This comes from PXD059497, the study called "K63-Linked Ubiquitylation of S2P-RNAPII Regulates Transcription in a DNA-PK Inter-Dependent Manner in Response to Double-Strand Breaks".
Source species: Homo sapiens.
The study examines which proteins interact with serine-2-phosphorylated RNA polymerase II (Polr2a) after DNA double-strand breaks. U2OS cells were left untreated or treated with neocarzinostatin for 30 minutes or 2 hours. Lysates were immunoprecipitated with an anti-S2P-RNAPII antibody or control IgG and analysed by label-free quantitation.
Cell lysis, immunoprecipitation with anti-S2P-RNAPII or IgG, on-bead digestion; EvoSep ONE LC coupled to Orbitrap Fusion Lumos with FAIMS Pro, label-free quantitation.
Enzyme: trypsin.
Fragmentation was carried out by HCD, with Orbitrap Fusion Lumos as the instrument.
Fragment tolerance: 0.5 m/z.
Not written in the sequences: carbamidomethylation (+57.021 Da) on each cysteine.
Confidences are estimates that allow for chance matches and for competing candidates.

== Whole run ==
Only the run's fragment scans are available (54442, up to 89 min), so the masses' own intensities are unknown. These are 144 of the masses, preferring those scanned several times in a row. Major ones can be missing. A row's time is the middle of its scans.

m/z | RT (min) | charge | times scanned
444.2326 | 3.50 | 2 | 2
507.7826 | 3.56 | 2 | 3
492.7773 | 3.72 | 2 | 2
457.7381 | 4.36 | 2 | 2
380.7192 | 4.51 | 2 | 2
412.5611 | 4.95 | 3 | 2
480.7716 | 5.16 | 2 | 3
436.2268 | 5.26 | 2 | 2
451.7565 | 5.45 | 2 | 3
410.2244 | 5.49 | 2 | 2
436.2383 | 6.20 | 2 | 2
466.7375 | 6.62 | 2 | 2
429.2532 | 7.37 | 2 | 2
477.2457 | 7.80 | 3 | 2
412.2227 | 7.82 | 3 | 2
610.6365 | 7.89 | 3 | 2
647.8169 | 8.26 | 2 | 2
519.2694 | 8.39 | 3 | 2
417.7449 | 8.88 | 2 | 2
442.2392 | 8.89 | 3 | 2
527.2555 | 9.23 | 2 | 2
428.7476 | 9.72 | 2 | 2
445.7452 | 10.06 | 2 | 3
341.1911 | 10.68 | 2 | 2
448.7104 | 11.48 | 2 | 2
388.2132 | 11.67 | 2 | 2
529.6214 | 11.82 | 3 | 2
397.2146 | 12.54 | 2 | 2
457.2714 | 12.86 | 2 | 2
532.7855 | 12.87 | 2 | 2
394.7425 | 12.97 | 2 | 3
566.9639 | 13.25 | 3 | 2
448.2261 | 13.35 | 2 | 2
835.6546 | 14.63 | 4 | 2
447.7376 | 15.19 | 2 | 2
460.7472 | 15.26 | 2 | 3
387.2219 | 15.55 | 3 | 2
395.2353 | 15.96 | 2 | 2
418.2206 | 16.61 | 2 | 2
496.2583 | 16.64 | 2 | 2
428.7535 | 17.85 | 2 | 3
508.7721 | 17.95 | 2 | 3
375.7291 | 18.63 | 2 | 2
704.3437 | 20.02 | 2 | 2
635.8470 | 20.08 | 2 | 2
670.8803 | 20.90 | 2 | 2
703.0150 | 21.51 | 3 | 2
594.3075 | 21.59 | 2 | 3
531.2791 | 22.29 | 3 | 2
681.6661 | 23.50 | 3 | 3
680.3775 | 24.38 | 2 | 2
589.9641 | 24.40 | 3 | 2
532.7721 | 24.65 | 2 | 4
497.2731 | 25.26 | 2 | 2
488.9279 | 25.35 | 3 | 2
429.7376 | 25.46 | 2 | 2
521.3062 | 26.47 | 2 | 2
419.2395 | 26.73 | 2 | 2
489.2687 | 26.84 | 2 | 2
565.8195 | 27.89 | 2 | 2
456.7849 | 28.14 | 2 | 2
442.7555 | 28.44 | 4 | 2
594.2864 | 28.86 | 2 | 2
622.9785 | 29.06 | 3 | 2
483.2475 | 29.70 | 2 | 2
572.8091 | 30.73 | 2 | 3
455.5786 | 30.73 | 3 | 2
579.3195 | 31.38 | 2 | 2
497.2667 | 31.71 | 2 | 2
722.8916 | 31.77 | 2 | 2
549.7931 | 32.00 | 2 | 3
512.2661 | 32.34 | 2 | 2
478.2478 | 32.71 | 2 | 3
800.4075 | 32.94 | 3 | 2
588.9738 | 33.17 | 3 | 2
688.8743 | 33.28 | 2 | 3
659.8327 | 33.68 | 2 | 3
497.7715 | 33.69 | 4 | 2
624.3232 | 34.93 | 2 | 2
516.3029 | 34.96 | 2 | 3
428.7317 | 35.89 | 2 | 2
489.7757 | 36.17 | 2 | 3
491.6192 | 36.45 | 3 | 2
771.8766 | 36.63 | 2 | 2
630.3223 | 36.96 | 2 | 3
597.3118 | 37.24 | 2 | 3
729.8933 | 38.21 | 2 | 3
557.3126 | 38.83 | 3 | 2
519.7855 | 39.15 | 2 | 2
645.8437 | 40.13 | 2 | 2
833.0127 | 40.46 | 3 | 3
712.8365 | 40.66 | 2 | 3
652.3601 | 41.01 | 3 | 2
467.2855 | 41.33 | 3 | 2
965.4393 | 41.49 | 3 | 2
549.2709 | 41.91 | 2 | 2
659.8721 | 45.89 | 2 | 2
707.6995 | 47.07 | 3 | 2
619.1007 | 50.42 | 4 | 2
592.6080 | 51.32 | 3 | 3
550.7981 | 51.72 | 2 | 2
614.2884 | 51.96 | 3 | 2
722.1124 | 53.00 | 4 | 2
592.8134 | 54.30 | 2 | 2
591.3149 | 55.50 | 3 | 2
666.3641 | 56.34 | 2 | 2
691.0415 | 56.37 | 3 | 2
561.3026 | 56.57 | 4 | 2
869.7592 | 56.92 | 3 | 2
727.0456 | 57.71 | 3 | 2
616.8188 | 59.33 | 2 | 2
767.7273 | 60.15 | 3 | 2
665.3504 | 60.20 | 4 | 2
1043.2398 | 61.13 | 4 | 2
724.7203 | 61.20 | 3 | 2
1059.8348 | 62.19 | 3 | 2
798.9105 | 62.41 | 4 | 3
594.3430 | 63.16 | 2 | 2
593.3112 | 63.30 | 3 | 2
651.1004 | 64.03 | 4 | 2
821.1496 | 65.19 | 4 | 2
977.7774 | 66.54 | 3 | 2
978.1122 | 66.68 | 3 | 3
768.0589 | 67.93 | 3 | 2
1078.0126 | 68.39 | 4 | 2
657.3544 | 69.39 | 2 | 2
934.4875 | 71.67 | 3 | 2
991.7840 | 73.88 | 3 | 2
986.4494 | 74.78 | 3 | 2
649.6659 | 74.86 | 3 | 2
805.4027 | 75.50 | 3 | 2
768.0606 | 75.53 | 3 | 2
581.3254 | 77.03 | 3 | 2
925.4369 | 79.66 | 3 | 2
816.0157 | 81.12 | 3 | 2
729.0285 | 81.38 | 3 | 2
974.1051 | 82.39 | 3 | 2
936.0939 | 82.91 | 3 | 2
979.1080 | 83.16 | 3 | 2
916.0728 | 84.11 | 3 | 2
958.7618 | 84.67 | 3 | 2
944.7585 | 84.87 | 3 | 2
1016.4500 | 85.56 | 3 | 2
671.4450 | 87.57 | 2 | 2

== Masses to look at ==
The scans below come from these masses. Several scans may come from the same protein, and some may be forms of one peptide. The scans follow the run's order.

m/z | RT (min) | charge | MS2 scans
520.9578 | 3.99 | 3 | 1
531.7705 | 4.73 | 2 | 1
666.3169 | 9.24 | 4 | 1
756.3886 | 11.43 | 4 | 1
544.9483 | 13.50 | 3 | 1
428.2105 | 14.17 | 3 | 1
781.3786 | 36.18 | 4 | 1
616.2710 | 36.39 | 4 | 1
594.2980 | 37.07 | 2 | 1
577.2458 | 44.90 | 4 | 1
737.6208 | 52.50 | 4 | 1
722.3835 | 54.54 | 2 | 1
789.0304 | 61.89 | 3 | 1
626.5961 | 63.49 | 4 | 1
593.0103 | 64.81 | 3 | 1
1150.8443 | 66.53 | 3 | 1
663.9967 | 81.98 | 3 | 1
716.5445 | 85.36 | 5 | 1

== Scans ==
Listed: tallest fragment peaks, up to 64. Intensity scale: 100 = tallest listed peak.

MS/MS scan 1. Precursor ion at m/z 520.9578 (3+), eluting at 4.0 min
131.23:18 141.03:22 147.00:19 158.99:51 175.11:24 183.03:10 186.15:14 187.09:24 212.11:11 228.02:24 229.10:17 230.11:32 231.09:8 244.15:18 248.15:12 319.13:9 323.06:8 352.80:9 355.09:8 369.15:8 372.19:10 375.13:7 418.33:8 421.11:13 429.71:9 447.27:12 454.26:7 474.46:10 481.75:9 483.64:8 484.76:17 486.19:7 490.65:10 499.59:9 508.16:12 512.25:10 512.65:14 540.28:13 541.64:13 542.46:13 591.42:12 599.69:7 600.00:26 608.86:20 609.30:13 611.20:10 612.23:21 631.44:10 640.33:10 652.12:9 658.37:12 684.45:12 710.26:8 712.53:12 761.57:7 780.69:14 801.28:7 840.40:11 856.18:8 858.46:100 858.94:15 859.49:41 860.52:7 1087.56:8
Interpretation: ASSVETKPGASKVATK [very high]
Source protein: Histone H1.1 (H1-1, Q02539)
Fragment matches: 147.00 [y1], 248.15 [y2], 319.13 [y3], 418.33 [y4], 761.57 [y8], 858.46 [y9], 1087.56 [y11], 608.86 [y12 2+], 658.37 [y13 2+], 158.99 [b2], 508.16 [b11 2+], 230.11 [y2-H2O], 599.69 [y12-H2O 2+], 141.03 [b2-H2O], 228.02 [b3-H2O], 429.71 [y9 2+ or b9 2+]

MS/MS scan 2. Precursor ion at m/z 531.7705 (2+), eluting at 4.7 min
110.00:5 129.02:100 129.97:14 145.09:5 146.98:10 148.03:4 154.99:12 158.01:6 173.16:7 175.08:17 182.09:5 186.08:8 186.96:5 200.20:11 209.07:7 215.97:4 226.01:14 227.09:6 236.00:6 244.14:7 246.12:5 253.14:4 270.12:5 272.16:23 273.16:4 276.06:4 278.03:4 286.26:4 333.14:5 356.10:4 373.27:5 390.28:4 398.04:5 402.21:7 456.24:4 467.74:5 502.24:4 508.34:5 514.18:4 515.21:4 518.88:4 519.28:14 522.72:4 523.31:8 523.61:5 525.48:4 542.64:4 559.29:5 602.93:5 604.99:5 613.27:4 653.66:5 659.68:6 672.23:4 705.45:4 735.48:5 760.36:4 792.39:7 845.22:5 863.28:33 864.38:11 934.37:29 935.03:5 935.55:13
Interpretation: KAASWESQR [very high]
Source protein: Transcription termination factor 1 (TTF1, Q15361)
Fragment matches: 175.08 [y1], 390.28 [y3], 519.28 [y4], 705.45 [y5], 792.39 [y6], 863.28 [y7], 934.37 [y8], 200.20 [b2], 760.36 [b7], 373.27 [y3-NH3], 502.24 [y4-NH3], 182.09 [b2-H2O], 253.14 [b3-H2O], 864.38 [y7 iso1]

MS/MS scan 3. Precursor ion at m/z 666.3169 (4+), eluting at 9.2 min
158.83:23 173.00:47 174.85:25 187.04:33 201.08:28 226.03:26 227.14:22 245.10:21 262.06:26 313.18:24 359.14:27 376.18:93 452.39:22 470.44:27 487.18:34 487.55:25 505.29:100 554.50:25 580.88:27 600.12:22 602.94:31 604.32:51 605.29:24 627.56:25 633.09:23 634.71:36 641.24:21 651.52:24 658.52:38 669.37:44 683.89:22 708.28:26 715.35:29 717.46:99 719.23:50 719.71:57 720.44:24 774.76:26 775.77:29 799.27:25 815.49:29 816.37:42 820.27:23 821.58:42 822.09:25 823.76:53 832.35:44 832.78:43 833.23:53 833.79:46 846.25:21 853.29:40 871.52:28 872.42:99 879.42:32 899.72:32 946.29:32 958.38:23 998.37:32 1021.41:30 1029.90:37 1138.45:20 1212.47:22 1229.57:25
Interpretation: EALRQASDKDDRPFQGEDVENSR [very high]
Source protein: Afadin (AFDN, P55196)
Fragment matches: 262.06 [y2], 376.18 [y3], 505.29 [y4], 604.32 [y5], 719.23 [y6], 717.46 [y12 2+], 774.76 [y13 2+], 832.35 [y14 2+], 821.58 [y21 3+], 201.08 [b2], 669.37 [b6], 871.52 [b8], 1229.57 [b11], 815.49 [b14 2+], 879.42 [b15 2+], 1029.90 [b18 2+], 245.10 [y2-NH3], 359.14 [y3-NH3], 605.29 [y5 iso1]

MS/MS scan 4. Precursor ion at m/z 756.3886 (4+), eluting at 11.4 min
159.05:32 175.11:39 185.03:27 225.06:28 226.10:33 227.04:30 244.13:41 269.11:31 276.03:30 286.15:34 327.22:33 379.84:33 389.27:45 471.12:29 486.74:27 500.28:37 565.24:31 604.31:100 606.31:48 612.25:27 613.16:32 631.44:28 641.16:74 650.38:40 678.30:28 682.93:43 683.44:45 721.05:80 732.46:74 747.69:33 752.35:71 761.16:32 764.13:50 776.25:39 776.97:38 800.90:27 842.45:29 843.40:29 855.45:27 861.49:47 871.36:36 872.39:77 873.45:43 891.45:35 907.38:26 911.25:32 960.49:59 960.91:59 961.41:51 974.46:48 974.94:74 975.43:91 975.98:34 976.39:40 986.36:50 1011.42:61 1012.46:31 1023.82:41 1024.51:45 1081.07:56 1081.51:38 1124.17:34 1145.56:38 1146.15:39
Interpretation: ERPQKHSHEIFRDSSLVNEQSQITR isolated at M+1 [very high]
Source protein: Transcription termination factor 1 (TTF1, Q15361)
Fragment matches: 175.11 [y1], 389.27 [y3], 604.31 [y5], 732.46 [y6], 861.49 [y7], 975.43 [y8], 1011.42 [y17 2+], 286.15 [b2], 974.46 [b16 2+], 1024.51 [b17 2+], 1081.07 [b18 2+], 1145.56 [b19 2+], 843.40 [y7-H2O]

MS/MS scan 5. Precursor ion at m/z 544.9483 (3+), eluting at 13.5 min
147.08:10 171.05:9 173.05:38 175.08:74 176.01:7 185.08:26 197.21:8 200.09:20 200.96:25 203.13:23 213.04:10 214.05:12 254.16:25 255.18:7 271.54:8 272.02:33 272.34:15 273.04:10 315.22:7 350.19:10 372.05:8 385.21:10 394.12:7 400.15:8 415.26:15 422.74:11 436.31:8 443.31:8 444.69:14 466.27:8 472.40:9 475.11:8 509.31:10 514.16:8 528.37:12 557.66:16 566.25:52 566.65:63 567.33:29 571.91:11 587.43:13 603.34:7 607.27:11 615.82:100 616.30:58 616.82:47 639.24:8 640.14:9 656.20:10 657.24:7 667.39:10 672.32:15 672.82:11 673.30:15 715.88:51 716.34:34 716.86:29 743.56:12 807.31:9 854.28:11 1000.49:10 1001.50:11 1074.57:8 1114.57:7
Interpretation: DSSLVNEQSQITRR [very high]
Source protein: Transcription termination factor 1 (TTF1, Q15361)
Fragment matches: 175.08 [y1], 673.30 [y5], 444.69 [y7 2+], 509.31 [y8 2+], 566.65 [y9 2+], 615.82 [y10 2+], 672.32 [y11 2+], 715.88 [y12 2+], 203.13 [b2], 616.30 [b6], 415.26 [y3-NH3], 528.37 [y4-NH3], 1114.57 [y9-NH3], 185.08 [b2-H2O], 272.02 [b3-H2O], 385.21 [b4-H2O]

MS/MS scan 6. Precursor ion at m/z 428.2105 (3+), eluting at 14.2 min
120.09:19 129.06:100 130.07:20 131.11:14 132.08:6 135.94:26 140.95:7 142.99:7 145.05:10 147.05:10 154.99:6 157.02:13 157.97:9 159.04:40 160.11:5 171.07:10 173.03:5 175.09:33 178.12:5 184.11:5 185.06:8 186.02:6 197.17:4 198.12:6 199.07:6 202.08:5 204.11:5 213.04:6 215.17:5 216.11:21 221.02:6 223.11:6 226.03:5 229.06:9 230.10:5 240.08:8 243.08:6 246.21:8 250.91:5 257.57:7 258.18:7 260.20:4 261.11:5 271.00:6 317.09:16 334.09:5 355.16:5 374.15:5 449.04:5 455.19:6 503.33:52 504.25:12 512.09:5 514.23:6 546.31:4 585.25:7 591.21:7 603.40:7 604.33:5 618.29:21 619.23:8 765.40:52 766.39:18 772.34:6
Interpretation: TGGSSKFDWAAR [very high]
Source protein: E3 ubiquitin-protein ligase TRIP12 (TRIP12, Q14669)
Fragment matches: 175.09 [y1], 246.21 [y2], 317.09 [y3], 503.33 [y4], 618.29 [y5], 765.40 [y6], 216.11 [b3], 157.02 [y1-H2O], 229.06 [y2-NH3], 198.12 [b3-H2O], 120.09 [Imm-F], 504.25 [y4 iso1], 619.23 [y5 iso1], 766.39 [y6 iso1]

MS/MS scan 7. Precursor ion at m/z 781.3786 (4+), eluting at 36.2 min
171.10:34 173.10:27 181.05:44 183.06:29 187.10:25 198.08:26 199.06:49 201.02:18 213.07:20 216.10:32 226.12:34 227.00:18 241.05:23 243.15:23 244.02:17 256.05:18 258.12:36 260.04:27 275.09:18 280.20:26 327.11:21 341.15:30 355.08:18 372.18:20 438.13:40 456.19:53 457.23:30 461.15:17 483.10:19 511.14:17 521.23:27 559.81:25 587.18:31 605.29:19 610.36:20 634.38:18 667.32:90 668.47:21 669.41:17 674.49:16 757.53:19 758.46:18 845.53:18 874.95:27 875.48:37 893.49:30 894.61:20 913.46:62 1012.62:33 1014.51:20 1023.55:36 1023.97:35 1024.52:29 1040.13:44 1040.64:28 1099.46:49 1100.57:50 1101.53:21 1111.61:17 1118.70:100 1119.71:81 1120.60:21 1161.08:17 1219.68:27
Interpretation: EAGTDMQESQPTVGLDDETPQLLGPTHKK [high]
Source protein: Transcription termination factor 1 (TTF1, Q15361)
Fragment matches: 275.09 [y2], 610.36 [y5], 667.32 [y6], 893.49 [y8], 1118.70 [y10], 559.81 [y10 2+], 1219.68 [y11], 874.95 [y16 2+], 1023.55 [y19 2+], 201.02 [b2], 258.12 [b3], 605.29 [b6], 183.06 [b2-H2O], 341.15 [b4-H2O], 456.19 [b5-H2O], 587.18 [b6-H2O], 173.10 [a2], 668.47 [y6 iso1], 894.61 [y8 iso1], 1119.71 [y10 iso1]

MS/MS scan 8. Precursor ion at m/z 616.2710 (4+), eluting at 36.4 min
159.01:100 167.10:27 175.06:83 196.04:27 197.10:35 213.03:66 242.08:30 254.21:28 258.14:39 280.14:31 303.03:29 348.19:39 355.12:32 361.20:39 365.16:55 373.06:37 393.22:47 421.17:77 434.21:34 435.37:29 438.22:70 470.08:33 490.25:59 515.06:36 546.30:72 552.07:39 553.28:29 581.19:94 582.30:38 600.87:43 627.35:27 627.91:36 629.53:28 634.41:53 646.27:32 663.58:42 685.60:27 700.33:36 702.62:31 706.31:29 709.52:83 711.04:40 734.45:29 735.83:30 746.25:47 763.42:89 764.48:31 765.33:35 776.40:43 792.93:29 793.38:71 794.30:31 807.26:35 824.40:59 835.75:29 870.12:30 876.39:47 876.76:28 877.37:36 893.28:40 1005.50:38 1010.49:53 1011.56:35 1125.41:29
Interpretation: RTYCPDWDDKDWDYGKWR [very high]
Source protein: Dual specificity protein kinase CLK1 (CLK1, P49759)
Fragment matches: 175.06 [y1], 361.20 [y2], 546.30 [y4], 709.52 [y5], 824.40 [y6], 1010.49 [y7], 1125.41 [y8], 627.35 [y9 2+], 835.75 [y12 2+], 893.28 [y13 2+], 258.14 [b2], 421.17 [b3], 581.19 [b4], 793.38 [b6], 490.25 [b7 2+], 393.22 [a3], 159.01 [Imm-W], 582.30 [b4 iso1], 794.30 [b6 iso1], 1011.56 [y7 iso1]

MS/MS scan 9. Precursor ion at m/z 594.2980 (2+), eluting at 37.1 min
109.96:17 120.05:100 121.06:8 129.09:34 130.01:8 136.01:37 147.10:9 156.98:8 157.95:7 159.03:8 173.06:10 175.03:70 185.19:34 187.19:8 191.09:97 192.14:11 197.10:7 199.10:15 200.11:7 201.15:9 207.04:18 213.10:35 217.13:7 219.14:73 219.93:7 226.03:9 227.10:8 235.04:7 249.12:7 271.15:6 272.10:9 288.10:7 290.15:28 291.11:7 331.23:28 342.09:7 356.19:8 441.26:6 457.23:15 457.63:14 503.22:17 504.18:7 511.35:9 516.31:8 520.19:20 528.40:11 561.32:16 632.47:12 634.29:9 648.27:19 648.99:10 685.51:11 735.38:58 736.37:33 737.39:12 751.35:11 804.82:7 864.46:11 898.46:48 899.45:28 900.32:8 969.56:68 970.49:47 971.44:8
Interpretation: AFAYSSCLIR [very high]
Source protein: Zinc finger protein 41 homolog (ZFP41, Q8N8Y5)
Fragment matches: 175.03 [y1], 288.10 [y2], 561.32 [y4], 648.27 [y5], 735.38 [y6], 898.46 [y7], 969.56 [y8], 219.14 [b2], 290.15 [b3], 271.15 [y2-NH3], 201.15 [b2-H2O], 272.10 [b3-H2O], 191.09 [a2], 120.05 [Imm-F], 136.01 [Imm-Y], 736.37 [y6 iso1], 899.45 [y7 iso1], 970.49 [y8 iso1]

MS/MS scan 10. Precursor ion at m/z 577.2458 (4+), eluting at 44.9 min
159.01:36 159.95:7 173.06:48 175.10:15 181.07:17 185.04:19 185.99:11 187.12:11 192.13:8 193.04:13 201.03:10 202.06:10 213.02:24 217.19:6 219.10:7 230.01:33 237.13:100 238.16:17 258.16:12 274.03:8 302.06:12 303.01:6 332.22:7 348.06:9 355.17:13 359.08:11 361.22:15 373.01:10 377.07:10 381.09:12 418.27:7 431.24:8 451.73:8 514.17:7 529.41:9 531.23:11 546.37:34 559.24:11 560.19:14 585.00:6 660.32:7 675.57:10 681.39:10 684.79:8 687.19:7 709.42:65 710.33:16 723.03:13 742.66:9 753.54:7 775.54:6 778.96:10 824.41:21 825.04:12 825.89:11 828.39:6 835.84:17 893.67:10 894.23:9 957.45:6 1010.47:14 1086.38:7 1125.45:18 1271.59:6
Relative to scan 8, this peptide measures about 156.10 Da lighter. Recurring here: that scan's y1, y2, y4, y5, y6, y7, y8 and y12 2+.
Interpretation: TYCPDWDDKDWDYGKWR [very high]
Source protein: Dual specificity protein kinase CLK1 (CLK1, P49759)
Fragment matches: 175.10 [y1], 361.22 [y2], 181.07 [y2 2+], 546.37 [y4], 709.42 [y5], 355.17 [y5 2+], 824.41 [y6], 1010.47 [y7], 1125.45 [y8], 684.79 [y10 2+], 742.66 [y11 2+], 835.84 [y12 2+], 681.39 [y15 3+], 237.13 [a2], 159.01 [Imm-W], 710.33 [y5 iso1]

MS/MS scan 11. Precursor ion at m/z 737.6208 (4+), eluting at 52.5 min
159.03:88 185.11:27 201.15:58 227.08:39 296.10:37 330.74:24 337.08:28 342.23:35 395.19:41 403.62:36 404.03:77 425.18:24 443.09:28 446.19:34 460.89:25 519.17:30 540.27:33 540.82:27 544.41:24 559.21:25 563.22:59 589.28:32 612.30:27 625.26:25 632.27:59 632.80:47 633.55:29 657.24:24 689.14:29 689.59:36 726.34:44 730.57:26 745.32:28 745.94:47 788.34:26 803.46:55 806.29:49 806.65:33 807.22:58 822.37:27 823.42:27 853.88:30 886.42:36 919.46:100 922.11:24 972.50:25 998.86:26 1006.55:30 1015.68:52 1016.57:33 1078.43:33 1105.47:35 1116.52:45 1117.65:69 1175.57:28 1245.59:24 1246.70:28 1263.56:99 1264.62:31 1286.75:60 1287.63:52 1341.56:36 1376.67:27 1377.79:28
Interpretation: KRYDQDLCYTDILFTEQERGVGIK [very high]
Source protein: 116 kDa U5 small nuclear ribonucleoprotein component (EFTUD2, Q15029)
Fragment matches: 159.03 [y3 2+], 886.42 [y8], 1116.52 [y10], 559.21 [y10 2+], 1263.56 [y11], 632.27 [y11 2+], 1376.67 [y12], 689.14 [y12 2+], 745.32 [y13 2+], 853.88 [y15 2+], 563.22 [b4], 806.29 [b6], 403.62 [b6 2+], 919.46 [b7], 540.27 [b8 2+], 730.57 [b17 3+], 612.30 [y6-NH3], 1245.59 [y11-H2O], 788.34 [b6-H2O], 1264.62 [y11 iso1], 1377.79 [y12 iso1]

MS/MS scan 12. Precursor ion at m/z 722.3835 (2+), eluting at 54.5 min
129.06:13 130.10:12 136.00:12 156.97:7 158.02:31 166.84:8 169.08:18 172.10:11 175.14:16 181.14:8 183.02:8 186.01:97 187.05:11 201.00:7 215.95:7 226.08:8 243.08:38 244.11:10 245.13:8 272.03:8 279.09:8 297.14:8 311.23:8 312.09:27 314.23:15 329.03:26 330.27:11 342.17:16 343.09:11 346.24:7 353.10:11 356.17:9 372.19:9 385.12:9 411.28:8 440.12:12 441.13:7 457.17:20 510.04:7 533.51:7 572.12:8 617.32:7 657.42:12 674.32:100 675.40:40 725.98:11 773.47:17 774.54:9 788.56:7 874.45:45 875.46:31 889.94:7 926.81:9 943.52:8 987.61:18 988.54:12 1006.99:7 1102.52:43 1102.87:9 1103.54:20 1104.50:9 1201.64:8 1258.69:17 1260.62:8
Interpretation: unidentified

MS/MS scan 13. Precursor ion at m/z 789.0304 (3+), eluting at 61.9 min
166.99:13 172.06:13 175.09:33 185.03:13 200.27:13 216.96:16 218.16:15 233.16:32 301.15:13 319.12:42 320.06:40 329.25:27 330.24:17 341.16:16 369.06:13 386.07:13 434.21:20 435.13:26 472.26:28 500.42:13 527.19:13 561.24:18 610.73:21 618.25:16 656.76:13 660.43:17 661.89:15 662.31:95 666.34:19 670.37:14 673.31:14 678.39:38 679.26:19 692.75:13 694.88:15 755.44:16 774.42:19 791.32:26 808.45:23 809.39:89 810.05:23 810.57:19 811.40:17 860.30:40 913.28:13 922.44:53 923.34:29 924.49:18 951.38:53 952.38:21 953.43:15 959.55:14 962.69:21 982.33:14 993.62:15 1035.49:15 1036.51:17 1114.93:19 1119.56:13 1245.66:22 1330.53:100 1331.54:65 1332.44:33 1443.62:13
Interpretation: RYDQDLCYTDILFTEQER [very high]
Source protein: 116 kDa U5 small nuclear ribonucleoprotein component (EFTUD2, Q15029)
Fragment matches: 175.09 [y1], 561.24 [y4], 662.31 [y5], 809.39 [y6], 922.44 [y7], 1035.49 [y8], 435.13 [b3], 678.39 [b5], 791.32 [b6], 951.38 [b7], 1330.53 [b10], 1443.62 [b11], 774.42 [b6-NH3], 656.76 [b10-H2O 2+], 679.26 [b5 iso1], 923.34 [y7 iso1], 952.38 [b7 iso1], 1331.54 [b10 iso1]

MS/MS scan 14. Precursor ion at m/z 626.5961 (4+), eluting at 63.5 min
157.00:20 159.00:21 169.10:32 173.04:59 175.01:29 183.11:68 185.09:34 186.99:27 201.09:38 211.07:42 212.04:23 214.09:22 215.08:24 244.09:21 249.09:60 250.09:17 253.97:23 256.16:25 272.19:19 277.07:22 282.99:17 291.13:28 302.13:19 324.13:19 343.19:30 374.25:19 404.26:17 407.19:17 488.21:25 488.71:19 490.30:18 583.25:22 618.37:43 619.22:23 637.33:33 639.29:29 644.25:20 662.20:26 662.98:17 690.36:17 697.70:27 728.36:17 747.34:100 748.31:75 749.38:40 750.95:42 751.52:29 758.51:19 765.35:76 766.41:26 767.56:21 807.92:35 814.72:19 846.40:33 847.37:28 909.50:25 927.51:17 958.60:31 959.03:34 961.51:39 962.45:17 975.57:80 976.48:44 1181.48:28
Interpretation: GGVSLAALKKALAAAGYDVEKNNSR [high]
Source protein: Histone H1.1 (H1-1, Q02539)
Fragment matches: 175.01 [y1], 490.30 [y4], 618.37 [y5], 747.34 [y6], 374.25 [y6 2+], 846.40 [y7], 961.51 [y8], 1181.48 [y10], 214.09 [b3], 690.36 [b16 2+], 157.00 [y1-H2O], 244.09 [y2-H2O], 662.20 [y12 2+ or b15 2+], 697.70 [y13 2+ or y20 3+], 962.45 [y8 iso1]

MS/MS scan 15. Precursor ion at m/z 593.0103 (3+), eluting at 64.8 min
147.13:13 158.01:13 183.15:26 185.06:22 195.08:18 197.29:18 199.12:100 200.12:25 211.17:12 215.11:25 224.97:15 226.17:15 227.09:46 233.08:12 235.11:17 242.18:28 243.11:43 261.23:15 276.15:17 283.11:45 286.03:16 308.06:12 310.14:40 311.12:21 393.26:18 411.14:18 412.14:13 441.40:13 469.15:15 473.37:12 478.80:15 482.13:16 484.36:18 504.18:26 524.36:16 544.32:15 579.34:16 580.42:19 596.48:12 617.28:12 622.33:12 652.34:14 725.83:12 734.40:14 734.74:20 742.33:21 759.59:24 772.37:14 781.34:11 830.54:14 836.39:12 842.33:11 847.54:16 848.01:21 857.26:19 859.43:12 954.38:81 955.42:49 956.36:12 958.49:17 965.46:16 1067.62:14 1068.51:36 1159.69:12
Interpretation: LILELKLPPTDAYYK [very high]
Source protein: 116 kDa U5 small nuclear ribonucleoprotein component (EFTUD2, Q15029)
Fragment matches: 147.13 [y1], 310.14 [y2], 473.37 [y3], 544.32 [y4], 857.26 [y7], 954.38 [y8], 1067.62 [y9], 227.09 [b2], 469.15 [b4], 617.28 [b11 2+], 734.74 [b13 2+], 742.33 [y6-H2O], 199.12 [a2], 955.42 [y8 iso1]

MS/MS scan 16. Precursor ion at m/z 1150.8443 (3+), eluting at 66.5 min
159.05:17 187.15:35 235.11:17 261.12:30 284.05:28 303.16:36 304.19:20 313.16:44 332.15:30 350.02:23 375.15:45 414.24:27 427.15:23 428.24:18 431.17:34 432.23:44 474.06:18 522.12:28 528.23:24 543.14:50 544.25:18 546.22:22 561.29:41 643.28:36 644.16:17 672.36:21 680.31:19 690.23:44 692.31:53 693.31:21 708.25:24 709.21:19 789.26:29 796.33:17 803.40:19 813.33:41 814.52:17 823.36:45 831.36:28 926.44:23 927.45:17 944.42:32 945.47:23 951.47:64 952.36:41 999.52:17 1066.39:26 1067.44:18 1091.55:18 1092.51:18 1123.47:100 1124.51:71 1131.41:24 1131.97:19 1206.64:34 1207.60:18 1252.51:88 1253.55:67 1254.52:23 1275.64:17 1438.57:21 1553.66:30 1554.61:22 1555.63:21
Interpretation: VSGDDFSVPSKNSESTLFDSVEGDGAMMEEGVK [high]
Source protein: Transcription termination factor 1 (TTF1, Q15361)
Fragment matches: 303.16 [y3], 432.23 [y4], 561.29 [y5], 692.31 [y6], 823.36 [y7], 951.47 [y9], 1066.39 [y10], 1123.47 [y11], 1252.51 [y12], 1438.57 [y14], 1553.66 [y15], 944.42 [y27 3+], 187.15 [b2], 474.06 [b5], 708.25 [b7], 414.24 [y4-H2O], 690.23 [b7-H2O], 789.26 [b8-H2O], 159.05 [a2], 680.31 [a7], 693.31 [y6 iso1], 952.36 [y9 iso1], 1067.44 [y10 iso1], 1124.51 [y11 iso1], 1253.55 [y12 iso1], 1554.61 [y15 iso1]

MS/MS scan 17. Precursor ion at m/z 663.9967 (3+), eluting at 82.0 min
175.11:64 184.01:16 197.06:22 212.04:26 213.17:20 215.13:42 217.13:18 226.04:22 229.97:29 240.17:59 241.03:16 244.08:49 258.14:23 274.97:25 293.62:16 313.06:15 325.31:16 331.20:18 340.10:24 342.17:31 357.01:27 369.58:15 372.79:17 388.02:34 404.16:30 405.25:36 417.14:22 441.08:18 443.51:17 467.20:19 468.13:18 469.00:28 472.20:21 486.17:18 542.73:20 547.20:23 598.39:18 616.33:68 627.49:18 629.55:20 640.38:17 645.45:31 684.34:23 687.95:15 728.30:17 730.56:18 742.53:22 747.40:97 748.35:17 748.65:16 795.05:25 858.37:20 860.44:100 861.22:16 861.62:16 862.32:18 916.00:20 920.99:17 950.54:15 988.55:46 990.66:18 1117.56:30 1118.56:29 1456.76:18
Interpretation: CNELQDIEKIMAQIER [very high]
Source protein: SWI/SNF-related matrix-associated actin-dependent regulator of chromatin subfamily A member 5 (SMARCA5, O60264) (or a close relative)
Fragment matches: 175.11 [y1], 417.14 [y3], 616.33 [y5], 747.40 [y6], 860.44 [y7], 988.55 [y8], 1117.56 [y9], 858.37 [y14 2+], 274.97 [b2], 404.16 [b3], 645.45 [b5], 687.95 [b11 2+], 598.39 [y5-H2O], 1456.76 [y12-NH3], 258.14 [b2-NH3], 748.35 [y6 iso1]

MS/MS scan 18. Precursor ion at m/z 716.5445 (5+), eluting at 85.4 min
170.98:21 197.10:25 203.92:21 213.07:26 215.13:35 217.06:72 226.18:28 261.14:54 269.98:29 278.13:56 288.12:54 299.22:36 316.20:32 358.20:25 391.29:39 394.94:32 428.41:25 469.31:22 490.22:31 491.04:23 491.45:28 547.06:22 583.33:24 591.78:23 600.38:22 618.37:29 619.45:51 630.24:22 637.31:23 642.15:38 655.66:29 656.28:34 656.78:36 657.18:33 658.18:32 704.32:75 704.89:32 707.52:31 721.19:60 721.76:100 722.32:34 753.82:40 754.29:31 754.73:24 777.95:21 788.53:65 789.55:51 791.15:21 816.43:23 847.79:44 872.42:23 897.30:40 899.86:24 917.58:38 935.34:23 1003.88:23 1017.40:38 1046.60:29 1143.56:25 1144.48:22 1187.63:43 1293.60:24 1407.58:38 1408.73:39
Interpretation: GIKPQKDPDMAMEICATDAVDDMEEGLKVLMK [very high]
Source protein: Pre-rRNA-processing protein TSR1 homolog (TSR1, Q2NL82)
Fragment matches: 278.13 [y2], 391.29 [y3], 618.37 [y5], 788.53 [y7], 394.94 [y7 2+], 917.58 [y8], 1046.60 [y9], 1407.58 [y12], 704.32 [y12 2+], 897.30 [y16 2+], 170.98 [b2], 299.22 [b3], 591.78 [b11 2+], 656.78 [b12 2+], 777.95 [b14 2+], 600.38 [y5-H2O], 490.22 [y4 or b9 2+], 1408.73 [y12 iso1]

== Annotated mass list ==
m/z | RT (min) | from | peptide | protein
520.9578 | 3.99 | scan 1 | ASSVETKPGASKVATK | H1-1
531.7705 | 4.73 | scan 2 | KAASWESQR | TTF1
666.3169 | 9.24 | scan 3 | EALRQASDKDDRPFQGEDVENSR | AFDN
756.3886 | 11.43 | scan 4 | ERPQKHSHEIFRDSSLVNEQSQITR isolated at M+1 | TTF1
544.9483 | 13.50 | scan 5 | DSSLVNEQSQITRR | TTF1
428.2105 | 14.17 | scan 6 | TGGSSKFDWAAR | TRIP12
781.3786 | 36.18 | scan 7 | EAGTDMQESQPTVGLDDETPQLLGPTHKK | TTF1
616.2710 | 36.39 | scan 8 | RTYCPDWDDKDWDYGKWR | CLK1
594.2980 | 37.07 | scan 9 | AFAYSSCLIR | ZFP41
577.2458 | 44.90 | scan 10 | TYCPDWDDKDWDYGKWR | CLK1
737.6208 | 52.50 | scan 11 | KRYDQDLCYTDILFTEQERGVGIK | EFTUD2
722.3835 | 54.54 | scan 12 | unknown | -
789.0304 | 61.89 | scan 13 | RYDQDLCYTDILFTEQER | EFTUD2
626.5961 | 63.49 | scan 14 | GGVSLAALKKALAAAGYDVEKNNSR | H1-1
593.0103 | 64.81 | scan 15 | LILELKLPPTDAYYK | EFTUD2
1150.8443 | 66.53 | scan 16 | VSGDDFSVPSKNSESTLFDSVEGDGAMMEEGVK | TTF1
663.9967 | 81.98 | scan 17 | CNELQDIEKIMAQIER | SMARCA5 (or a close relative)
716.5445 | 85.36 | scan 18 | GIKPQKDPDMAMEICATDAVDDMEEGLKVLMK | TSR1

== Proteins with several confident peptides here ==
- Scans 1 and 14: 2 peptides of Histone H1.1 (H1-1, Q02539). These scans cover residues 58-82 and 114-129 of its 215 residues.
- Scans 2, 4, 5, 7 and 16: 5 peptides of Transcription termination factor 1 (TTF1, Q15361). These scans cover residues 27-52, 174-182, 245-273 and 402-434 of its 905 residues.
- Scans 8 and 10: 2 peptides of Dual specificity protein kinase CLK1 (CLK1, P49759). These scans cover residues 6-23 of its 484 residues.
- Scans 11, 13 and 15: 3 peptides of 116 kDa U5 small nuclear ribonucleoprotein component (EFTUD2, Q15029). These scans cover residues 159-182 and 263-277 of its 972 residues.